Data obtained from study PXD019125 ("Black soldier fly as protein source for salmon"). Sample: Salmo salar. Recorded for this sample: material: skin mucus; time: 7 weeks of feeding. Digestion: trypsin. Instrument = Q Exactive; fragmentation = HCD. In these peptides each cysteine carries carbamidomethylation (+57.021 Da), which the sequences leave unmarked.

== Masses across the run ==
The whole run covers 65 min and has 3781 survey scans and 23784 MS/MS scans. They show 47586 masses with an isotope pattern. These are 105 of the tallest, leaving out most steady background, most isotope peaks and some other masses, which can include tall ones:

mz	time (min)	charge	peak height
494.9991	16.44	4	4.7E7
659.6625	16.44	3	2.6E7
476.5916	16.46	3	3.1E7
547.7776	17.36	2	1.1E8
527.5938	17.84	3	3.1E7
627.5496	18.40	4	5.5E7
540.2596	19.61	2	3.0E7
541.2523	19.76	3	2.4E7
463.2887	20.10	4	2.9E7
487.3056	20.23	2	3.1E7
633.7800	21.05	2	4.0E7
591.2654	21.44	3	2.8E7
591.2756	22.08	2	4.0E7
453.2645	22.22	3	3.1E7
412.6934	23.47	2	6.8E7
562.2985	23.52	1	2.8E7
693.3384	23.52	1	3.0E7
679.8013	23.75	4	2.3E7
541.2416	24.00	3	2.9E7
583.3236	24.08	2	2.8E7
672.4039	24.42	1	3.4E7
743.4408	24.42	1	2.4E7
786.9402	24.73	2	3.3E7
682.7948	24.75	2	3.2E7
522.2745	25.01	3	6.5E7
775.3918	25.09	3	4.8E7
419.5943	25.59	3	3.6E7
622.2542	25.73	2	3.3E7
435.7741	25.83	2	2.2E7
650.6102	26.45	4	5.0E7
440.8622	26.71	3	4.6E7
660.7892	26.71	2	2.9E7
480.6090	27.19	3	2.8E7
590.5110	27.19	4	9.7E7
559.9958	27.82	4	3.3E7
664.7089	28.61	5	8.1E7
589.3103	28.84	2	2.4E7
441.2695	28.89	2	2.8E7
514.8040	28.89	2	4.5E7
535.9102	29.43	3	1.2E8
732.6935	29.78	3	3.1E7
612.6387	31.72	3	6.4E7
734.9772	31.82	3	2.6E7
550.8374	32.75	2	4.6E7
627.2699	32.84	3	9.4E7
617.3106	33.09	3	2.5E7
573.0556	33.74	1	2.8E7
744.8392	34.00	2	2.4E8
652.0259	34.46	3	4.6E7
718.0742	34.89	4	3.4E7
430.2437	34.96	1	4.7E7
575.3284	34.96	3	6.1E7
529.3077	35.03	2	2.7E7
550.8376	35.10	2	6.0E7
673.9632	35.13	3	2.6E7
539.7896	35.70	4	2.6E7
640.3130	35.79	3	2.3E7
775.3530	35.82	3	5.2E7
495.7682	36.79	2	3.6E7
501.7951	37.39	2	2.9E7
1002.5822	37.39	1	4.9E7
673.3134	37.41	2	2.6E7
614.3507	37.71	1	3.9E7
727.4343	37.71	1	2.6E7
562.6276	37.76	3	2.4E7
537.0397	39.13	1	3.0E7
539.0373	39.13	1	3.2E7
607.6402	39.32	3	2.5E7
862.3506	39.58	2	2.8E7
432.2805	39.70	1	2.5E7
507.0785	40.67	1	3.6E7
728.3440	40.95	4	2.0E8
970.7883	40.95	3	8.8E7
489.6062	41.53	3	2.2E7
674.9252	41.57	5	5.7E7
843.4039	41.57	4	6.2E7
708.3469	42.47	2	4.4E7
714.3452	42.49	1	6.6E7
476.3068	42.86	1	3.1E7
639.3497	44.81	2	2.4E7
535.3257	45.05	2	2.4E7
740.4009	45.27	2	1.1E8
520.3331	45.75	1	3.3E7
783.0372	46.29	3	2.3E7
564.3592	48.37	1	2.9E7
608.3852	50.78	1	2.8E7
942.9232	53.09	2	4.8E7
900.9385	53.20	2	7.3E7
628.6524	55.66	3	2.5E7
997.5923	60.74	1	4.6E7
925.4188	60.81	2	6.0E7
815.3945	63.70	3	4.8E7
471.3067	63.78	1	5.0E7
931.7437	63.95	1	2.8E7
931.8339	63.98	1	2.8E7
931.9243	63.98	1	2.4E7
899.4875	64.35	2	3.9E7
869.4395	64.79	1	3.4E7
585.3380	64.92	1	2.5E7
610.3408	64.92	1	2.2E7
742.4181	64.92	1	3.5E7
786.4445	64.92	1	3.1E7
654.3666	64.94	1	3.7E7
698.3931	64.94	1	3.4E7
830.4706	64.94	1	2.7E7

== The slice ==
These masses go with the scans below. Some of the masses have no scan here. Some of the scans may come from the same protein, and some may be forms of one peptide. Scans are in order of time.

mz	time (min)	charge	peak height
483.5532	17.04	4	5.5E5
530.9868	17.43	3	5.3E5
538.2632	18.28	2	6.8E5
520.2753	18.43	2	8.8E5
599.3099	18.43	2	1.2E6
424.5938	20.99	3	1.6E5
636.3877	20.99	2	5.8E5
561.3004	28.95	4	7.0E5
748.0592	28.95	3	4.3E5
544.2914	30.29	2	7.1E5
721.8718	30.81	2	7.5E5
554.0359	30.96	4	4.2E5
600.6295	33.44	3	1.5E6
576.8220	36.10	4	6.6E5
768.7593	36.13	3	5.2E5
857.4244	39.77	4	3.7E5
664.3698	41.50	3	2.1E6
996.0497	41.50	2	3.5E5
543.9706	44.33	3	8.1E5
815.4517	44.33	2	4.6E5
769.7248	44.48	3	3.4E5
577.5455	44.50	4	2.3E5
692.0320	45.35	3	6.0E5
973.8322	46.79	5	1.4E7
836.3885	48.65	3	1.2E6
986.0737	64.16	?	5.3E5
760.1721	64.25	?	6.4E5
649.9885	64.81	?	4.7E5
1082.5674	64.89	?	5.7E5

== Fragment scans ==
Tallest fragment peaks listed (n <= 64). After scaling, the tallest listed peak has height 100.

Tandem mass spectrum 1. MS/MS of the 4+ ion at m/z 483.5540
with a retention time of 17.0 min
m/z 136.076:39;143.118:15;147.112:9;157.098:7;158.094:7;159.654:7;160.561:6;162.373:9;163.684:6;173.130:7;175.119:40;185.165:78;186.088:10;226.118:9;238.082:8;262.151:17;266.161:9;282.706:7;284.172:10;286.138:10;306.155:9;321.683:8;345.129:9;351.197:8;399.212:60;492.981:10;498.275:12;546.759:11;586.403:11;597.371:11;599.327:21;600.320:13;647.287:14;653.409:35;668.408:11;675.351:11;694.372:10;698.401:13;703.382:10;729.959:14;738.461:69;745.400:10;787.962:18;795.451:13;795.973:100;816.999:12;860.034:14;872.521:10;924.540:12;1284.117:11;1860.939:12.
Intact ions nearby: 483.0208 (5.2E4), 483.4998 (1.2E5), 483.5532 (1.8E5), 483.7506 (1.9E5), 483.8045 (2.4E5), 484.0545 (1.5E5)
Matched peaks:
y1-NH3+	158.094
y1+	175.119
a2+	185.165
y2+	262.151
internal-DGL	286.138
y3+	399.212
y4+	498.275
y5+	599.327
y11++	653.409
y6+	698.401
y13-NH3++	729.959
y13++	738.461
y7+	795.451
y14++	795.973
y15++	860.034
ID: LVKDGLIIRKPVTVHSR, probability 99%
From: Ribosomal protein L19 (RL19, B5X7R3)

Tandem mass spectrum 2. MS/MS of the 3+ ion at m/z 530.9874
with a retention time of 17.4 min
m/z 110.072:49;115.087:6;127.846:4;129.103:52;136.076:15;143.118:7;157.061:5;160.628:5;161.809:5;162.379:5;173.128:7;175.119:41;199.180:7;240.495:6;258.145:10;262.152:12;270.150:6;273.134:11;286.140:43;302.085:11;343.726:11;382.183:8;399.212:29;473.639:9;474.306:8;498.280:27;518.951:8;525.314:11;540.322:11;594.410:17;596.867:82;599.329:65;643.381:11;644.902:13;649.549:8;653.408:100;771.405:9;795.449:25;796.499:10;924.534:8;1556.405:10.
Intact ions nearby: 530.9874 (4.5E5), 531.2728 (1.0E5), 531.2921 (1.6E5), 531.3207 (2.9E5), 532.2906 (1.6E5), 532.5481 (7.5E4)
Compared with scan 1, the neutral mass is about 340.25 Da lighter. The peaks in common include scan 1's y1+, y2+, y3+, y4+, y5+, y7+ and y11++.
Matched peaks:
imm. H	110.072
y1+	175.119
a3+	258.145
y2+	262.152
b3+	286.140
y3-NH3+	382.183
y3+	399.212
y12+++	473.639
y4+	498.280
p-NH3+++	525.314
y9++	540.322
b11++	596.867
y5+	599.329
y11-NH3++	644.902
y11++	653.408
y7+	795.449
b7+	796.499
ID: DGLIIRKPVTVHSR, probability 99%
From: Ribosomal protein L19 (RL19, B5X7R3)

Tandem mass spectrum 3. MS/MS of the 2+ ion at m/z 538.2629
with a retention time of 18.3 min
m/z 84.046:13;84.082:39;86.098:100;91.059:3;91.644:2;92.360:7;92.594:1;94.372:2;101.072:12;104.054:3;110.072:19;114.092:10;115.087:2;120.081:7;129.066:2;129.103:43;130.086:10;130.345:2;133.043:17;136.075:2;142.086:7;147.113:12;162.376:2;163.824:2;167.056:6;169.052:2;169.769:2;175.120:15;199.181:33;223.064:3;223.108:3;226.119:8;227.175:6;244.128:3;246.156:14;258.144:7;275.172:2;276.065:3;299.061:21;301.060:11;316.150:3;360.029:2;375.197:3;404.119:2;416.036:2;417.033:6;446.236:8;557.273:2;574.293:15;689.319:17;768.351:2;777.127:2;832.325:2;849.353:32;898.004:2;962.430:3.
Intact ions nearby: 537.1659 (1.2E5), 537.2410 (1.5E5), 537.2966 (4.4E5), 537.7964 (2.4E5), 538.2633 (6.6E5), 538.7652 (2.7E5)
Matched peaks:
imm. E-H2O	84.046
imm. L/I	86.098
imm. Q	101.072
imm. C(cam)	133.043
y1+	175.120
a2+	199.181
b2+	227.175
y2+	246.156
internal-CD	276.065
y3+	375.197
internal-CDQ	404.119
y4+	446.236
y5-NH3+	557.273
y5+	574.293
y6+	689.319
y7-NH3+	832.325
y7+	849.353
y8+	962.430
ID: LLCDQAEAR, probability 99%
From: Ribosomal protein L19 (RL19, B5X7R3)

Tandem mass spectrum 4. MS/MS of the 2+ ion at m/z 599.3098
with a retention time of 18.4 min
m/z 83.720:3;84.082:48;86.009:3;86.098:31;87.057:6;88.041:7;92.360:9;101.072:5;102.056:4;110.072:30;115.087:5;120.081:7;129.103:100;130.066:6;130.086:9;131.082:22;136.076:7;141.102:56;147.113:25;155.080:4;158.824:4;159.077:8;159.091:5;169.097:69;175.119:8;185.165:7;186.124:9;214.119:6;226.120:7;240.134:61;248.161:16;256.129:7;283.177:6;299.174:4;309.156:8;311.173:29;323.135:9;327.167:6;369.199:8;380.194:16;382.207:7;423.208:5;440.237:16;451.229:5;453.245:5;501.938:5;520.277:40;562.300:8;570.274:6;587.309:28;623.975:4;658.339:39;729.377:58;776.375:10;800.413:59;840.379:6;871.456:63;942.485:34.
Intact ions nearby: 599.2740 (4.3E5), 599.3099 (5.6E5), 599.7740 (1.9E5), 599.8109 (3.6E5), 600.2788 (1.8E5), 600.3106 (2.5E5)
Matched peaks:
imm. H	110.072
imm. F	120.081
a2+	131.082
internal-AP-CO	141.102
b2+	159.077
internal-AP	169.097
y1+	175.119
internal-AAA	214.119
internal-APA	240.134
b3+	256.129
a4+	299.174
b4-H2O+	309.156
internal-APAA	311.173
b4+	327.167
y3+	369.199
b5-H2O+	380.194
internal-PAAAA	382.207
y4-NH3+	423.208
y4+	440.237
b6-H2O+	451.229
internal-PAAAAA	453.245
y11++	520.277
y5-NH3+	570.274
y5+	587.309
y6+	658.339
y7+	729.377
y8+	800.413
y9+	871.456
y10+	942.485
ID: SAPAAAAAFAHGR, probability 99%
From: ATP synthase subunit beta (LOC100196679, A0A1S3MVJ3)

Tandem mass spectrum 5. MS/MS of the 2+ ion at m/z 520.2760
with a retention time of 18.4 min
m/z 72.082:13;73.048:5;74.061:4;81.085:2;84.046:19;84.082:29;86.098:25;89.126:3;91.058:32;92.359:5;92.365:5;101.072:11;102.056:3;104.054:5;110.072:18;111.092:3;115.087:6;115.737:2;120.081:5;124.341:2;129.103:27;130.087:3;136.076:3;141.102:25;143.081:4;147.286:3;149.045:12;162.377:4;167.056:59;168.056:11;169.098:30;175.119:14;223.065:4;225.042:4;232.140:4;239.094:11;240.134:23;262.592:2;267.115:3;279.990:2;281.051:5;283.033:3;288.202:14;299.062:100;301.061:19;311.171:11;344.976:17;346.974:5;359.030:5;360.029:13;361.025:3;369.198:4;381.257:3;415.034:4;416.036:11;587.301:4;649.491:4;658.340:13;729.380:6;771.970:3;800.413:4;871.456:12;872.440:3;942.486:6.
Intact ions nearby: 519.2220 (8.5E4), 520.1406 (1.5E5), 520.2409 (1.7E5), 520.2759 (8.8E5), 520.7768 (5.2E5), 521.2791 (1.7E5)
Against scan 4, this peptide measures about 158.07 Da lighter. The two peak together, so the shorter may have broken off the longer in the ion source. The peaks in common include scan 4's y1+, y3+, y5+, y6+, y7+, y8+, y9+ and y10+. Shifted by that mass: that scan's b4+ to 169.098 (b2+ here).
Matched peaks:
imm. H	110.072
imm. F	120.081
a2+	141.102
b2+	169.098
y1+	175.119
y2+	232.140
b3+	240.134
b4+	311.171
y3+	369.198
y5+	587.301
y6+	658.340
y7+	729.380
y8+	800.413
y9+	871.456
y10+	942.486
ID: PAAAAAFAHGR, probability 99%
From: ATP synthase subunit beta (LOC100196679, A0A1S3MVJ3)

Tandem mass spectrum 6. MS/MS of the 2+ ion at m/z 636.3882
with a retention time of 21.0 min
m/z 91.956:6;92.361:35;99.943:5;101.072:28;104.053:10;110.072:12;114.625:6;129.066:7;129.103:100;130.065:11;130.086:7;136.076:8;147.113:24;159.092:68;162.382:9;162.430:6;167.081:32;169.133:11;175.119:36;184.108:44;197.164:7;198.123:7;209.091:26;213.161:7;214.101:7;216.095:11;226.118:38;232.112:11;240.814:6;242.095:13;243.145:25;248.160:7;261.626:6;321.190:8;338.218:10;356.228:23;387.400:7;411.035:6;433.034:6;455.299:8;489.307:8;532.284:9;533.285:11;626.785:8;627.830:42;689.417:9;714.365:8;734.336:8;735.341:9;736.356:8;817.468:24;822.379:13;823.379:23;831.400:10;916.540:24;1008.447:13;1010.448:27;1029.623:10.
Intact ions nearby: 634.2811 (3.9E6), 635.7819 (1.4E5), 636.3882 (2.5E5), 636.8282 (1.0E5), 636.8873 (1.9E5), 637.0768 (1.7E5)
Matched peaks:
imm. Q	101.072
y1-H2O+	129.103
y1-NH3+	130.086
y1+	147.113
b2-NH3+	226.118
b2+	243.145
y2+	248.160
b3-H2O+	338.218
b3+	356.228
b4+	455.299
y4+	489.307
y6+	689.417
y7+	817.468
y8+	916.540
y9+	1029.623
ID: NKLVQTVQLTK, probability 99%
From: Glia maturation factor (GMFB, B9EP59)

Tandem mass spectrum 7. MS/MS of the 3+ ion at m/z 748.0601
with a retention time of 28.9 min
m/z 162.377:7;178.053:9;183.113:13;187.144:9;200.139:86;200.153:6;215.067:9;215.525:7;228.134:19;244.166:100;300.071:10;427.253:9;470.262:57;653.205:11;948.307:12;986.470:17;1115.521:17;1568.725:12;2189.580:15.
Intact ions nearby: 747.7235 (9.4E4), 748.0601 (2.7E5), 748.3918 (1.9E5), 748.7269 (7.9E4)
Matched peaks:
a2+	200.139
b2+	228.134
y2+	244.166
y4+	470.262
y9+	986.470
y10+	1115.521
ID: NLEDAKKITIENDSSLPEPK picked at isotope +1, probability 90%
From: Asparagine--tRNA ligase, cytoplasmic (SYNC, B5X340)

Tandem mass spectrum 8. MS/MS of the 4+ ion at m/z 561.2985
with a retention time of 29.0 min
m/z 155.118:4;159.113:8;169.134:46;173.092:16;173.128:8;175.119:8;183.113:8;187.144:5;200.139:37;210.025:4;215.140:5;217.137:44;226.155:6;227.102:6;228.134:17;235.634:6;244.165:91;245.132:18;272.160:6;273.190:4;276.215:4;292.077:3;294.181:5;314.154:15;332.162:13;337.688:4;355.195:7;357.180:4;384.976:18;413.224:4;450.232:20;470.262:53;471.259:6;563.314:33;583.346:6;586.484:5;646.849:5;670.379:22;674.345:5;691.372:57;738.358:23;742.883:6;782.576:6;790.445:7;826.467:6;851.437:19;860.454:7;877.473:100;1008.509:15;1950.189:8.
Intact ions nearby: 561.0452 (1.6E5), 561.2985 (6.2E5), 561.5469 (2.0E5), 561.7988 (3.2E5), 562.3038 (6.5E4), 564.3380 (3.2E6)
Matched peaks:
a2+	200.139
y2-H2O+	226.155
b2+	228.134
y4++	235.634
y2+	244.165
y3-H2O+	355.195
b3+	357.180
y4+	470.262
y5+	583.346
y6+	670.379
b13++	742.883
ID: NLEDAKKITIENDSSLPEPK picked at isotope +1, probability 90%
From: Asparagine--tRNA ligase, cytoplasmic (SYNC, B5X340)

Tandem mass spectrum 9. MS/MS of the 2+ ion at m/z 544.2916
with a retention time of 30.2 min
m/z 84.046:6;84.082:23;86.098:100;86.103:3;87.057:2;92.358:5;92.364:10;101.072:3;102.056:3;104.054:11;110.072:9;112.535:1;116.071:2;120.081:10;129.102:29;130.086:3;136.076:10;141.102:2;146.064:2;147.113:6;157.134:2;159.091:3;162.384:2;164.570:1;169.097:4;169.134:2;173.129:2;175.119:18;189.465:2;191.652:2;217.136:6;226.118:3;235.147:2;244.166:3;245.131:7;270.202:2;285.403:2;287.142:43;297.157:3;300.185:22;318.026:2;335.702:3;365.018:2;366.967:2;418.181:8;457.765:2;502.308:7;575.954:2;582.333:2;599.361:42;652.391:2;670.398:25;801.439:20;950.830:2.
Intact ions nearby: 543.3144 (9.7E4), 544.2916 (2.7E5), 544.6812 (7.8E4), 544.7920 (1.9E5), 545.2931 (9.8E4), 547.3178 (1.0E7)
Matched peaks:
imm. K-NH3	84.082
imm. L/I	86.098
imm. M	104.054
internal-AP-CO	141.102
a1+	146.064
internal-AP	169.097
y1+	175.119
internal-IM-CO	217.136
internal-PAG	226.118
internal-IM	245.131
b2+	287.142
internal-APAG	297.157
y6++	300.185
y7++	335.702
b3+	418.181
y9++	457.765
y5+	502.308
y6-NH3+	582.333
y6+	599.361
y7+	670.398
y8+	801.439
ID: (+42.01)-MIMAPAGAKR, probability 99%
From: Betaine--homocysteine S-methyltransferase 1 (bhmt, A0A1S3LST5)

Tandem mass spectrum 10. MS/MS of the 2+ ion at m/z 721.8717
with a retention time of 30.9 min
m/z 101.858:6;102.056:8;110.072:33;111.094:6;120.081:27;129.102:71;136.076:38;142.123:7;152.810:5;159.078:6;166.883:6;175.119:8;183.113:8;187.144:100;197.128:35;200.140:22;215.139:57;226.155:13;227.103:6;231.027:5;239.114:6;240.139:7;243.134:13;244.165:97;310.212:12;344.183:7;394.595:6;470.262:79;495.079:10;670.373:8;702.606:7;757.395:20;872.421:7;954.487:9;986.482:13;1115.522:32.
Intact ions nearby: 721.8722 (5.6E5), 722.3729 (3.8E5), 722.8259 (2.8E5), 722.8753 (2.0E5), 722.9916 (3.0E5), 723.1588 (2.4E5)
Matched peaks:
imm. E	102.056
y1-H2O+	129.102
a2+	187.144
b2-H2O+	197.128
b2+	215.139
y2-H2O+	226.155
internal-PE	227.103
internal-IE	243.134
y2+	244.165
b3-H2O+	310.212
internal-TIE	344.183
y4+	470.262
y6+	670.373
y7+	757.395
y8+	872.421
y9+	986.482
y10+	1115.522
ID: ITIENDSSLPEPK, probability 99%
From: Asparagine--tRNA ligase, cytoplasmic (SYNC, B5X340)

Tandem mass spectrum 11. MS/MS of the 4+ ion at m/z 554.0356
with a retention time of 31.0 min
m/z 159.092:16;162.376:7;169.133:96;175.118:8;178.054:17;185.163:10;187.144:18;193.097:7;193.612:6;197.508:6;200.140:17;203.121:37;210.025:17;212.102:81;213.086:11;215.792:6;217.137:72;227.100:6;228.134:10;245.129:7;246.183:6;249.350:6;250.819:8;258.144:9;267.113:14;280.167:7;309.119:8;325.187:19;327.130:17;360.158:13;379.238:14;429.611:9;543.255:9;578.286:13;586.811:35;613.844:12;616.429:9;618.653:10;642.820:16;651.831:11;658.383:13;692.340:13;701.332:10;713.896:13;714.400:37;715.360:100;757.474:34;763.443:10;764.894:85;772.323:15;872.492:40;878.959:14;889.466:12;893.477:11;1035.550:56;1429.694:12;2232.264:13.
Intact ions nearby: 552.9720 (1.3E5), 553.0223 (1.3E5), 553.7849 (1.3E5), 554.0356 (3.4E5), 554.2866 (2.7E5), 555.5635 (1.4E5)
Matched peaks:
internal-NI-CO	200.140
internal-PN	212.102
internal-DP	213.086
a2+	217.137
internal-NI	228.134
b2+	245.129
y2-NH3+	258.144
internal-PNI	325.187
internal-DPN	327.130
b3+	360.158
y7++	379.238
y10++	586.811
y11-NH3++	642.820
y13++	715.360
y7+	757.474
y14++	764.894
y8+	872.492
y9+	1035.550
y13+	1429.694
ID: IMDPNIVGAEHYDVARGVQK picked at isotope +1, probability 90%
From: ATP synthase subunit beta (LOC100196679, A0A1S3MVJ3)

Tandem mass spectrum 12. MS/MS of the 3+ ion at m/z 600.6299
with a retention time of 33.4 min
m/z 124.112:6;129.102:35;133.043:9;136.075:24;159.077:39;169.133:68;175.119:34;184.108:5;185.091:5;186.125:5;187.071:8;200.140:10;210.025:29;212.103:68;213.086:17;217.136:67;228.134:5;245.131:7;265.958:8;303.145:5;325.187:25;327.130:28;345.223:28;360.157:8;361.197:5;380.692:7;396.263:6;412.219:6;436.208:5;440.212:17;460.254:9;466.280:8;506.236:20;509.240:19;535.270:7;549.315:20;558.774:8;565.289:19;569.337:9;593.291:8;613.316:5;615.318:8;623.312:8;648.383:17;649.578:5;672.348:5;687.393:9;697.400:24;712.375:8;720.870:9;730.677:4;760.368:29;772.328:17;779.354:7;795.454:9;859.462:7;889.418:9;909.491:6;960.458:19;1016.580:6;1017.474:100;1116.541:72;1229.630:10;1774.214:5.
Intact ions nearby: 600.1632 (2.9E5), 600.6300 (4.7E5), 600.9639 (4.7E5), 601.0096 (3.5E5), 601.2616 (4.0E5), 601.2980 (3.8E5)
Matched peaks:
imm. Y	136.075
y1+	175.119
internal-PN-CO	184.108
internal-DP-CO	185.091
internal-NI-CO	200.140
internal-PN	212.103
internal-DP	213.086
a2+	217.136
internal-NI	228.134
b2+	245.131
internal-PNI	325.187
internal-DPN	327.130
y3+	345.223
b3+	360.157
y6++	380.692
y7-H2O++	436.208
internal-DPNI	440.212
y4+	460.254
y9++	509.240
y10++	558.774
y11++	615.318
y5+	623.312
y12++	672.348
y13++	720.870
y6+	760.368
y7+	889.418
y8+	960.458
y9+	1017.474
y10+	1116.541
y11+	1229.630
ID: IMDPNIVGAEHYDVAR, probability 99%
From: ATP synthase subunit beta (LOC100196679, A0A1S3MVJ3)

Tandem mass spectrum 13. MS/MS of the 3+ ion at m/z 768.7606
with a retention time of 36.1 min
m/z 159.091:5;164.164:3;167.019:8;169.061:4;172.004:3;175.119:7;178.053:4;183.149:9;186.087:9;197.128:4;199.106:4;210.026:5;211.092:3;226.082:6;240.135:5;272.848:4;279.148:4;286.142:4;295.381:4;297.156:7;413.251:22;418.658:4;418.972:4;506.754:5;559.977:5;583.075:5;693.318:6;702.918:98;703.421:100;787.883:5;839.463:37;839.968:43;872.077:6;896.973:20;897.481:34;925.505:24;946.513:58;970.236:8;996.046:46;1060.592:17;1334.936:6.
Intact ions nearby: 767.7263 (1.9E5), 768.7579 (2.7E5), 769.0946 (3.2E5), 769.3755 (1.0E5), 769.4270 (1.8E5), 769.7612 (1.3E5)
Matched peaks:
b2-NH3+	169.061
y1+	175.119
b2+	186.087
internal-PV	197.128
b3-NH3+	297.156
b4+	413.251
y13++	702.918
y13++ 13C	703.421
y16++	839.463
y16++ 13C	839.968
y17++	896.973
y17++ 13C	897.481
y9+	925.505
y18++	946.513
y19++	996.046
ID: GQKVVDTGDPIRIPVGPETLGR, probability 90%
From: ATP synthase subunit beta (LOC100196679, A0A1S3MVJ3)

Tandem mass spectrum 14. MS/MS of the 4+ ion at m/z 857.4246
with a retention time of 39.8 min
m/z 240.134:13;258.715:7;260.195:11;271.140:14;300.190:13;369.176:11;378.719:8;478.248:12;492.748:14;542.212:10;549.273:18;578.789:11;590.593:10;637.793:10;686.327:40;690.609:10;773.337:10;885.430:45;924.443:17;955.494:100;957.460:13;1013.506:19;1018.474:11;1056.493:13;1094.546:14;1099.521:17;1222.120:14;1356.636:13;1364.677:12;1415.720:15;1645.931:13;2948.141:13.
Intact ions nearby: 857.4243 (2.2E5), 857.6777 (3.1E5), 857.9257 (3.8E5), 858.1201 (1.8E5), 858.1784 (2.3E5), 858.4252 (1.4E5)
Matched peaks:
b3-H2O+	240.134
y2+	260.195
b4-H2O+	369.176
y8++	492.748
y4+	549.273
y5+	686.327
y7+	885.430
b9-H2O+	924.443
y18++	1013.506
b10+	1056.493
y9+	1099.521
b23++	1222.120
y12+	1356.636
ID: GLSEKPENSNVVFLKVDVDDAADVAQHCEIK, probability 90%
From: Thioredoxin (THIO, B9EPZ9)

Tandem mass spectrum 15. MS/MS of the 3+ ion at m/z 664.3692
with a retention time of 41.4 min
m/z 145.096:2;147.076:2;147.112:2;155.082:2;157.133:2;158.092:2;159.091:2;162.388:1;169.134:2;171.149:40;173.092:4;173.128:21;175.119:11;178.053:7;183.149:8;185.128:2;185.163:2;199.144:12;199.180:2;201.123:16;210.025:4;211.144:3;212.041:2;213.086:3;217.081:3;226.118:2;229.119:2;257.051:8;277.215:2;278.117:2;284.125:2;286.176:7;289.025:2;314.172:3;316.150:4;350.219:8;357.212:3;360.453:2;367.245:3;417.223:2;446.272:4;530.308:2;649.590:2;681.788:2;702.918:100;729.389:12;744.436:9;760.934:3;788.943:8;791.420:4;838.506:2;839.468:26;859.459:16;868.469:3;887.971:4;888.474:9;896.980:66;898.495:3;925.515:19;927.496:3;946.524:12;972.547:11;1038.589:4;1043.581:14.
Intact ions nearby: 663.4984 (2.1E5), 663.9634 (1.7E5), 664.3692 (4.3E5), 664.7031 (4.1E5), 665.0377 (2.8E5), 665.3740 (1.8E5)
Against scan 13, this peptide measures about 313.17 Da lighter. Recurring here: that scan's y1+, y9+, y13++, y16++, y17++ and y18++.
Matched peaks:
internal-GP	155.082
y1-NH3+	158.092
a2+	171.149
y1+	175.119
internal-PI-CO	183.149
b2+	199.144
internal-PI	211.144
internal-DP	213.086
internal-DT	217.081
internal-GPE	284.125
a3+	286.176
b3+	314.172
internal-VDT	316.150
internal-PIR	367.245
y4+	446.272
y13++	702.918
y7+	729.389
y15++	788.943
y16++	839.468
y17-H2O++	887.971
y17-NH3++	888.474
y17++	896.980
y9+	925.515
y18++	946.524
y10+	1038.589
ID: VVDTGDPIRIPVGPETLGR, probability 99%
From: ATP synthase subunit beta (LOC100196679, A0A1S3MVJ3)

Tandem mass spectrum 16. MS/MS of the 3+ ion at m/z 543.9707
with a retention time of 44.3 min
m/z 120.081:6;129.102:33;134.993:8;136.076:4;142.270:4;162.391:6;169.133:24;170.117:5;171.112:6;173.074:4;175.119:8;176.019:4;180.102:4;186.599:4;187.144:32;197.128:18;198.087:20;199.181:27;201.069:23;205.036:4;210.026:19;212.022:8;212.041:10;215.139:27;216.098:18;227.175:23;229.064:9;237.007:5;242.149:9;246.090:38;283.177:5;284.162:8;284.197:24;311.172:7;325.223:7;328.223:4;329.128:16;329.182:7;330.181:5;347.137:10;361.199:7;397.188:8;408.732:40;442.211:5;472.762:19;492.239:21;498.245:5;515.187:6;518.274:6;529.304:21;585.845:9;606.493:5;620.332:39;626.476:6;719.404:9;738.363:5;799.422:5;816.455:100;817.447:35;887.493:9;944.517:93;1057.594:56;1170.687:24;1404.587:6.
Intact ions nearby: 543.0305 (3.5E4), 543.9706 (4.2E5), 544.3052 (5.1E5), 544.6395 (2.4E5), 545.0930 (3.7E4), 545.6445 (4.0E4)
Matched peaks:
internal-PV-CO	169.133
internal-LG	171.112
y1+	175.119
internal-TI-CO	187.144
internal-PV	197.128
internal-NT-H2O	198.087
internal-IL-CO	199.181
internal-TI	215.139
internal-NT	216.098
internal-IL	227.175
b2-NH3+	229.064
internal-LGA	242.149
b2+	246.090
internal-LLG	284.197
internal-NTI-H2O	311.172
internal-PVK	325.223
internal-TIL	328.223
b3-H2O+	329.128
internal-NTI	329.182
b3+	347.137
y2+	361.199
y6++	408.732
b4-H2O+	442.211
y8++	472.762
y3+	492.239
y9++	529.304
y10++	585.845
y4+	620.332
y5+	719.404
y6-NH3+	799.422
y6+	816.455
y7+	887.493
y8+	944.517
y9+	1057.594
y10+	1170.687
ID: MNTILLGAPVKMWR, probability 99%
From: Protein LEG1 homolog (LOC106607754, A0A1S3S853)

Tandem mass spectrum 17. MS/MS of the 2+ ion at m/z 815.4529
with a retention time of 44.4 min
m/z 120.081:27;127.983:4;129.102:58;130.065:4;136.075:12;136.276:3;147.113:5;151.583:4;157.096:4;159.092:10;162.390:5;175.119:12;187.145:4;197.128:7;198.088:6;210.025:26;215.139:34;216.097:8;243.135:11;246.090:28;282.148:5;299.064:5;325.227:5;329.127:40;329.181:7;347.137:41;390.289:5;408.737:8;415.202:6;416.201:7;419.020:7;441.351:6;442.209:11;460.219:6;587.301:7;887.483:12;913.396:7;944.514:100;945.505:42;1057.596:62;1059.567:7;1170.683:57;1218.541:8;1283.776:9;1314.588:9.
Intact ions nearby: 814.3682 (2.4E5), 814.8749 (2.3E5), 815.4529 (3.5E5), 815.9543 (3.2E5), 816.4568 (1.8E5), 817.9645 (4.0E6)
The same neutral mass as scan 16, in a different charge state and at about the same time. Recurring here: scan 16's b2+, b3+, y1+, y7+, y8+, y9+ and y10+.
Matched peaks:
imm. W	159.092
y1+	175.119
internal-TI-CO	187.145
internal-PV	197.128
internal-NT-H2O	198.088
internal-TI	215.139
internal-NT	216.097
b2+	246.090
b3-H2O+	329.127
internal-NTI	329.181
b3+	347.137
b4-H2O+	442.209
b4+	460.219
y7+	887.483
y8+	944.514
y9+	1057.596
y10+	1170.683
y11+	1283.776
ID: MNTILLGAPVKMWR, probability 99%
From: Protein LEG1 homolog (LOC106607754, A0A1S3S853)

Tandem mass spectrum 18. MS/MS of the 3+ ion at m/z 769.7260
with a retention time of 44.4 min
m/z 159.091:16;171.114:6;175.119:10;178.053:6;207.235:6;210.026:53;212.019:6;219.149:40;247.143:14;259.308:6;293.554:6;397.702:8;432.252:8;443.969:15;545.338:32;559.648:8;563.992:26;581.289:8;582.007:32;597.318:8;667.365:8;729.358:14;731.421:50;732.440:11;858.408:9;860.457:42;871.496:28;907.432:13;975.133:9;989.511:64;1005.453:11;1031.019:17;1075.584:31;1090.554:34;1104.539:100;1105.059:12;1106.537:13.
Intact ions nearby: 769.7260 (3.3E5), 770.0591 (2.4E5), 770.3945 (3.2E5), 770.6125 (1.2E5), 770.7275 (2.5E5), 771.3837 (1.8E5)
Matched peaks:
imm. W	159.091
a2+	219.149
b2+	247.143
y3+	432.252
y4+	545.338
y5+	731.421
b7+	860.457
b8+	989.511
y16++	1031.019
y8+	1090.554
b9+	1104.539
ID: VFEIRNTEDLTEEWLREK, probability 90%
From: Glia maturation factor (GMFB, B9EP59)

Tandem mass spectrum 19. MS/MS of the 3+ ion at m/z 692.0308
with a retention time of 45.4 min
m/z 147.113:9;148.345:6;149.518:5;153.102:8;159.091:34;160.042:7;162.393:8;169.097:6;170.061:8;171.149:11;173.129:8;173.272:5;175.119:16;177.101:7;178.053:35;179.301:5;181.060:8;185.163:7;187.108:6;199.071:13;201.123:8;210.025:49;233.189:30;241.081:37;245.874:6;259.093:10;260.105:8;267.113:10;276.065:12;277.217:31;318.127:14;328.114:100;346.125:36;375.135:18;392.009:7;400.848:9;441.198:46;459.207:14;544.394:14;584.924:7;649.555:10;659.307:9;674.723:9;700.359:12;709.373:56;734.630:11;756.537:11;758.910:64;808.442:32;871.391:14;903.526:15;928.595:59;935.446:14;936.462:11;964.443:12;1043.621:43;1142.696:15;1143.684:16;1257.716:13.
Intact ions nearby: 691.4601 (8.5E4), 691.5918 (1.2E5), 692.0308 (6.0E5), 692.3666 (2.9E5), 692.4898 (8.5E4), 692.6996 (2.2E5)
Matched peaks:
internal-SL-CO	173.129
y1+	175.119
internal-SL	201.123
b2-H2O+	241.081
b2+	259.093
internal-VC	260.105
internal-CD	276.065
a3+	318.127
b3-H2O+	328.114
b3+	346.125
internal-VCD	375.135
b4-H2O+	441.198
b4+	459.207
y4+	544.394
y12++	709.373
y6+	756.537
y13++	758.910
y14++	808.442
y8+	928.595
y9+	1043.621
y10+	1142.696
y11+	1257.716
ID: (+42.01)-SESLVVCDVDGDLVKKLR, probability 99%
From: Glia maturation factor (GMFB, B9EP59)

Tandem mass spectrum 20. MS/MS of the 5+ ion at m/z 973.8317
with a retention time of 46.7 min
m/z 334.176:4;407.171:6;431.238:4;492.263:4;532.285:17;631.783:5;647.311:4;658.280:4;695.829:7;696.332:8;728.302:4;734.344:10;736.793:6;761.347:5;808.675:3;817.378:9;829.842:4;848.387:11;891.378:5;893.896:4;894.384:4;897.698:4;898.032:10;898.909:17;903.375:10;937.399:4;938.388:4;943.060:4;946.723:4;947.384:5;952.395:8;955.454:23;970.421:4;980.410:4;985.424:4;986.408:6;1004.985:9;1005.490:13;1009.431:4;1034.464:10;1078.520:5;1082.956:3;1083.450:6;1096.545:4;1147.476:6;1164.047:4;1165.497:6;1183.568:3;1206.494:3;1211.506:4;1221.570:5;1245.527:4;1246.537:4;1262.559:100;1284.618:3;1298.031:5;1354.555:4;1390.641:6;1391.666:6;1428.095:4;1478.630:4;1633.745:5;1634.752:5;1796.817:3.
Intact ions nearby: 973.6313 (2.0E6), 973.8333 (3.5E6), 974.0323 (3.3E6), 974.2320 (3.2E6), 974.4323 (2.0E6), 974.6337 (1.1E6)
Matched peaks: none made
ID: no reliable match

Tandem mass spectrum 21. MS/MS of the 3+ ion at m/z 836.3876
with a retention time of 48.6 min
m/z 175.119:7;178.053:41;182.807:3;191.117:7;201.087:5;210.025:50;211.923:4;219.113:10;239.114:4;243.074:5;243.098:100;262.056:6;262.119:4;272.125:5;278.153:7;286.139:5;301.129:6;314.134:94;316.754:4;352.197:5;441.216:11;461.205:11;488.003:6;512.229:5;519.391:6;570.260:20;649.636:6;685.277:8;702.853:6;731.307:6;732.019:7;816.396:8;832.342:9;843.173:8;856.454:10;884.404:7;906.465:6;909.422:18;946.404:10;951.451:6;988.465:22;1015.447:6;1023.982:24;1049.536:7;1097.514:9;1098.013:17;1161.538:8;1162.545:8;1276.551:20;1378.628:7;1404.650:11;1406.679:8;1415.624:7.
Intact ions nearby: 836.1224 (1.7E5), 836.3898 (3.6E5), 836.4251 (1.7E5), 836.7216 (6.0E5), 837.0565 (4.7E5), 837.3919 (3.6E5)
Matched peaks:
internal-AF-CO	191.117
internal-EA	201.087
internal-AF	219.113
b2+	243.098
internal-NF	262.119
y2+	278.153
a3+	286.139
internal-WN	301.129
b3+	314.134
y3+	441.216
b4+	461.205
y4+	570.260
y5+	685.277
y18+++	732.019
y13++	816.396
y6+	832.342
y14++	909.422
y7+	946.404
y15-NH3++	951.451
y16++	988.465
y17++	1023.982
y18++	1097.514
y18++ 13C	1098.013
y9+	1161.538
y9+ 13C	1162.545
y10+	1276.551
y11+	1404.650
ID: (+42.01)-AEAFAGTWNLKDSKNFDEYMK, probability 99%
From: Fatty acid-binding protein, heart (fabp3, Q6R758)

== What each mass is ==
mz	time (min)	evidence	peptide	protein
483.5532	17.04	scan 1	LVKDGLIIRKPVTVHSR	RL19
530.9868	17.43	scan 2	DGLIIRKPVTVHSR	RL19
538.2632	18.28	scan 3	LLCDQAEAR	RL19
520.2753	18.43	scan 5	PAAAAAFAHGR	ATP synthase subunit beta (A0A1S3MVJ3)
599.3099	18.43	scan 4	SAPAAAAAFAHGR	ATP synthase subunit beta (A0A1S3MVJ3)
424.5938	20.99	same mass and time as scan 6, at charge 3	NKLVQTVQLTK	GMFB
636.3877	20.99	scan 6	NKLVQTVQLTK	GMFB
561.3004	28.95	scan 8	NLEDAKKITIENDSSLPEPK picked at isotope +1	SYNC
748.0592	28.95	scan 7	NLEDAKKITIENDSSLPEPK picked at isotope +1	SYNC
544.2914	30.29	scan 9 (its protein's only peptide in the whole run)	(+42.01)-MIMAPAGAKR	bhmt (rests on one peptide)
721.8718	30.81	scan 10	ITIENDSSLPEPK	SYNC
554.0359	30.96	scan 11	IMDPNIVGAEHYDVARGVQK picked at isotope +1	ATP synthase subunit beta (A0A1S3MVJ3)
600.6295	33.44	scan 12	IMDPNIVGAEHYDVAR	ATP synthase subunit beta (A0A1S3MVJ3)
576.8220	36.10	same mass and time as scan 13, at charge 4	GQKVVDTGDPIRIPVGPETLGR	ATP synthase subunit beta (A0A1S3MVJ3)
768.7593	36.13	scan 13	GQKVVDTGDPIRIPVGPETLGR	ATP synthase subunit beta (A0A1S3MVJ3)
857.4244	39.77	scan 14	GLSEKPENSNVVFLKVDVDDAADVAQHCEIK	THIO
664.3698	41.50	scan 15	VVDTGDPIRIPVGPETLGR	ATP synthase subunit beta (A0A1S3MVJ3)
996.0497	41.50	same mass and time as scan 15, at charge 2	VVDTGDPIRIPVGPETLGR	ATP synthase subunit beta (A0A1S3MVJ3)
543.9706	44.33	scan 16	MNTILLGAPVKMWR	Protein LEG1 homolog (A0A1S3S853)
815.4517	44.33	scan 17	MNTILLGAPVKMWR	Protein LEG1 homolog (A0A1S3S853)
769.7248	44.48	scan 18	VFEIRNTEDLTEEWLREK	GMFB
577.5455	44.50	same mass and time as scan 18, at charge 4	VFEIRNTEDLTEEWLREK	GMFB
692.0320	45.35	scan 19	(+42.01)-SESLVVCDVDGDLVKKLR	GMFB
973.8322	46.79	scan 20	not assigned	-
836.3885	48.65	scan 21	(+42.01)-AEAFAGTWNLKDSKNFDEYMK	fabp3
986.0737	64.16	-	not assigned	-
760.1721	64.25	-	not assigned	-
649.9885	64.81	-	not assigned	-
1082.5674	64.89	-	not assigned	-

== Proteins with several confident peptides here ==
- Scans 1, 2 and 3: 3 peptides of Ribosomal protein L19 (RL19, B5X7R3). These scans cover residues 44-60 and 154-162 of its 197 residues.
- Scans 4, 5, 11, 12, 13 and 15: 6 peptides of ATP synthase subunit beta (LOC100196679, A0A1S3MVJ3). These scans cover residues 39-51, 111-132 and 396-415 of its 517 residues.
- Scans 6, 18 and 19: 3 peptides of Glia maturation factor (GMFB, B9EP59). These scans cover residues 2-19 and 109-137 of its 142 residues.
- Scans 7, 8 and 10: 2 peptides of Asparagine--tRNA ligase, cytoplasmic (SYNC, B5X340). These scans cover residues 105-124 of its 559 residues.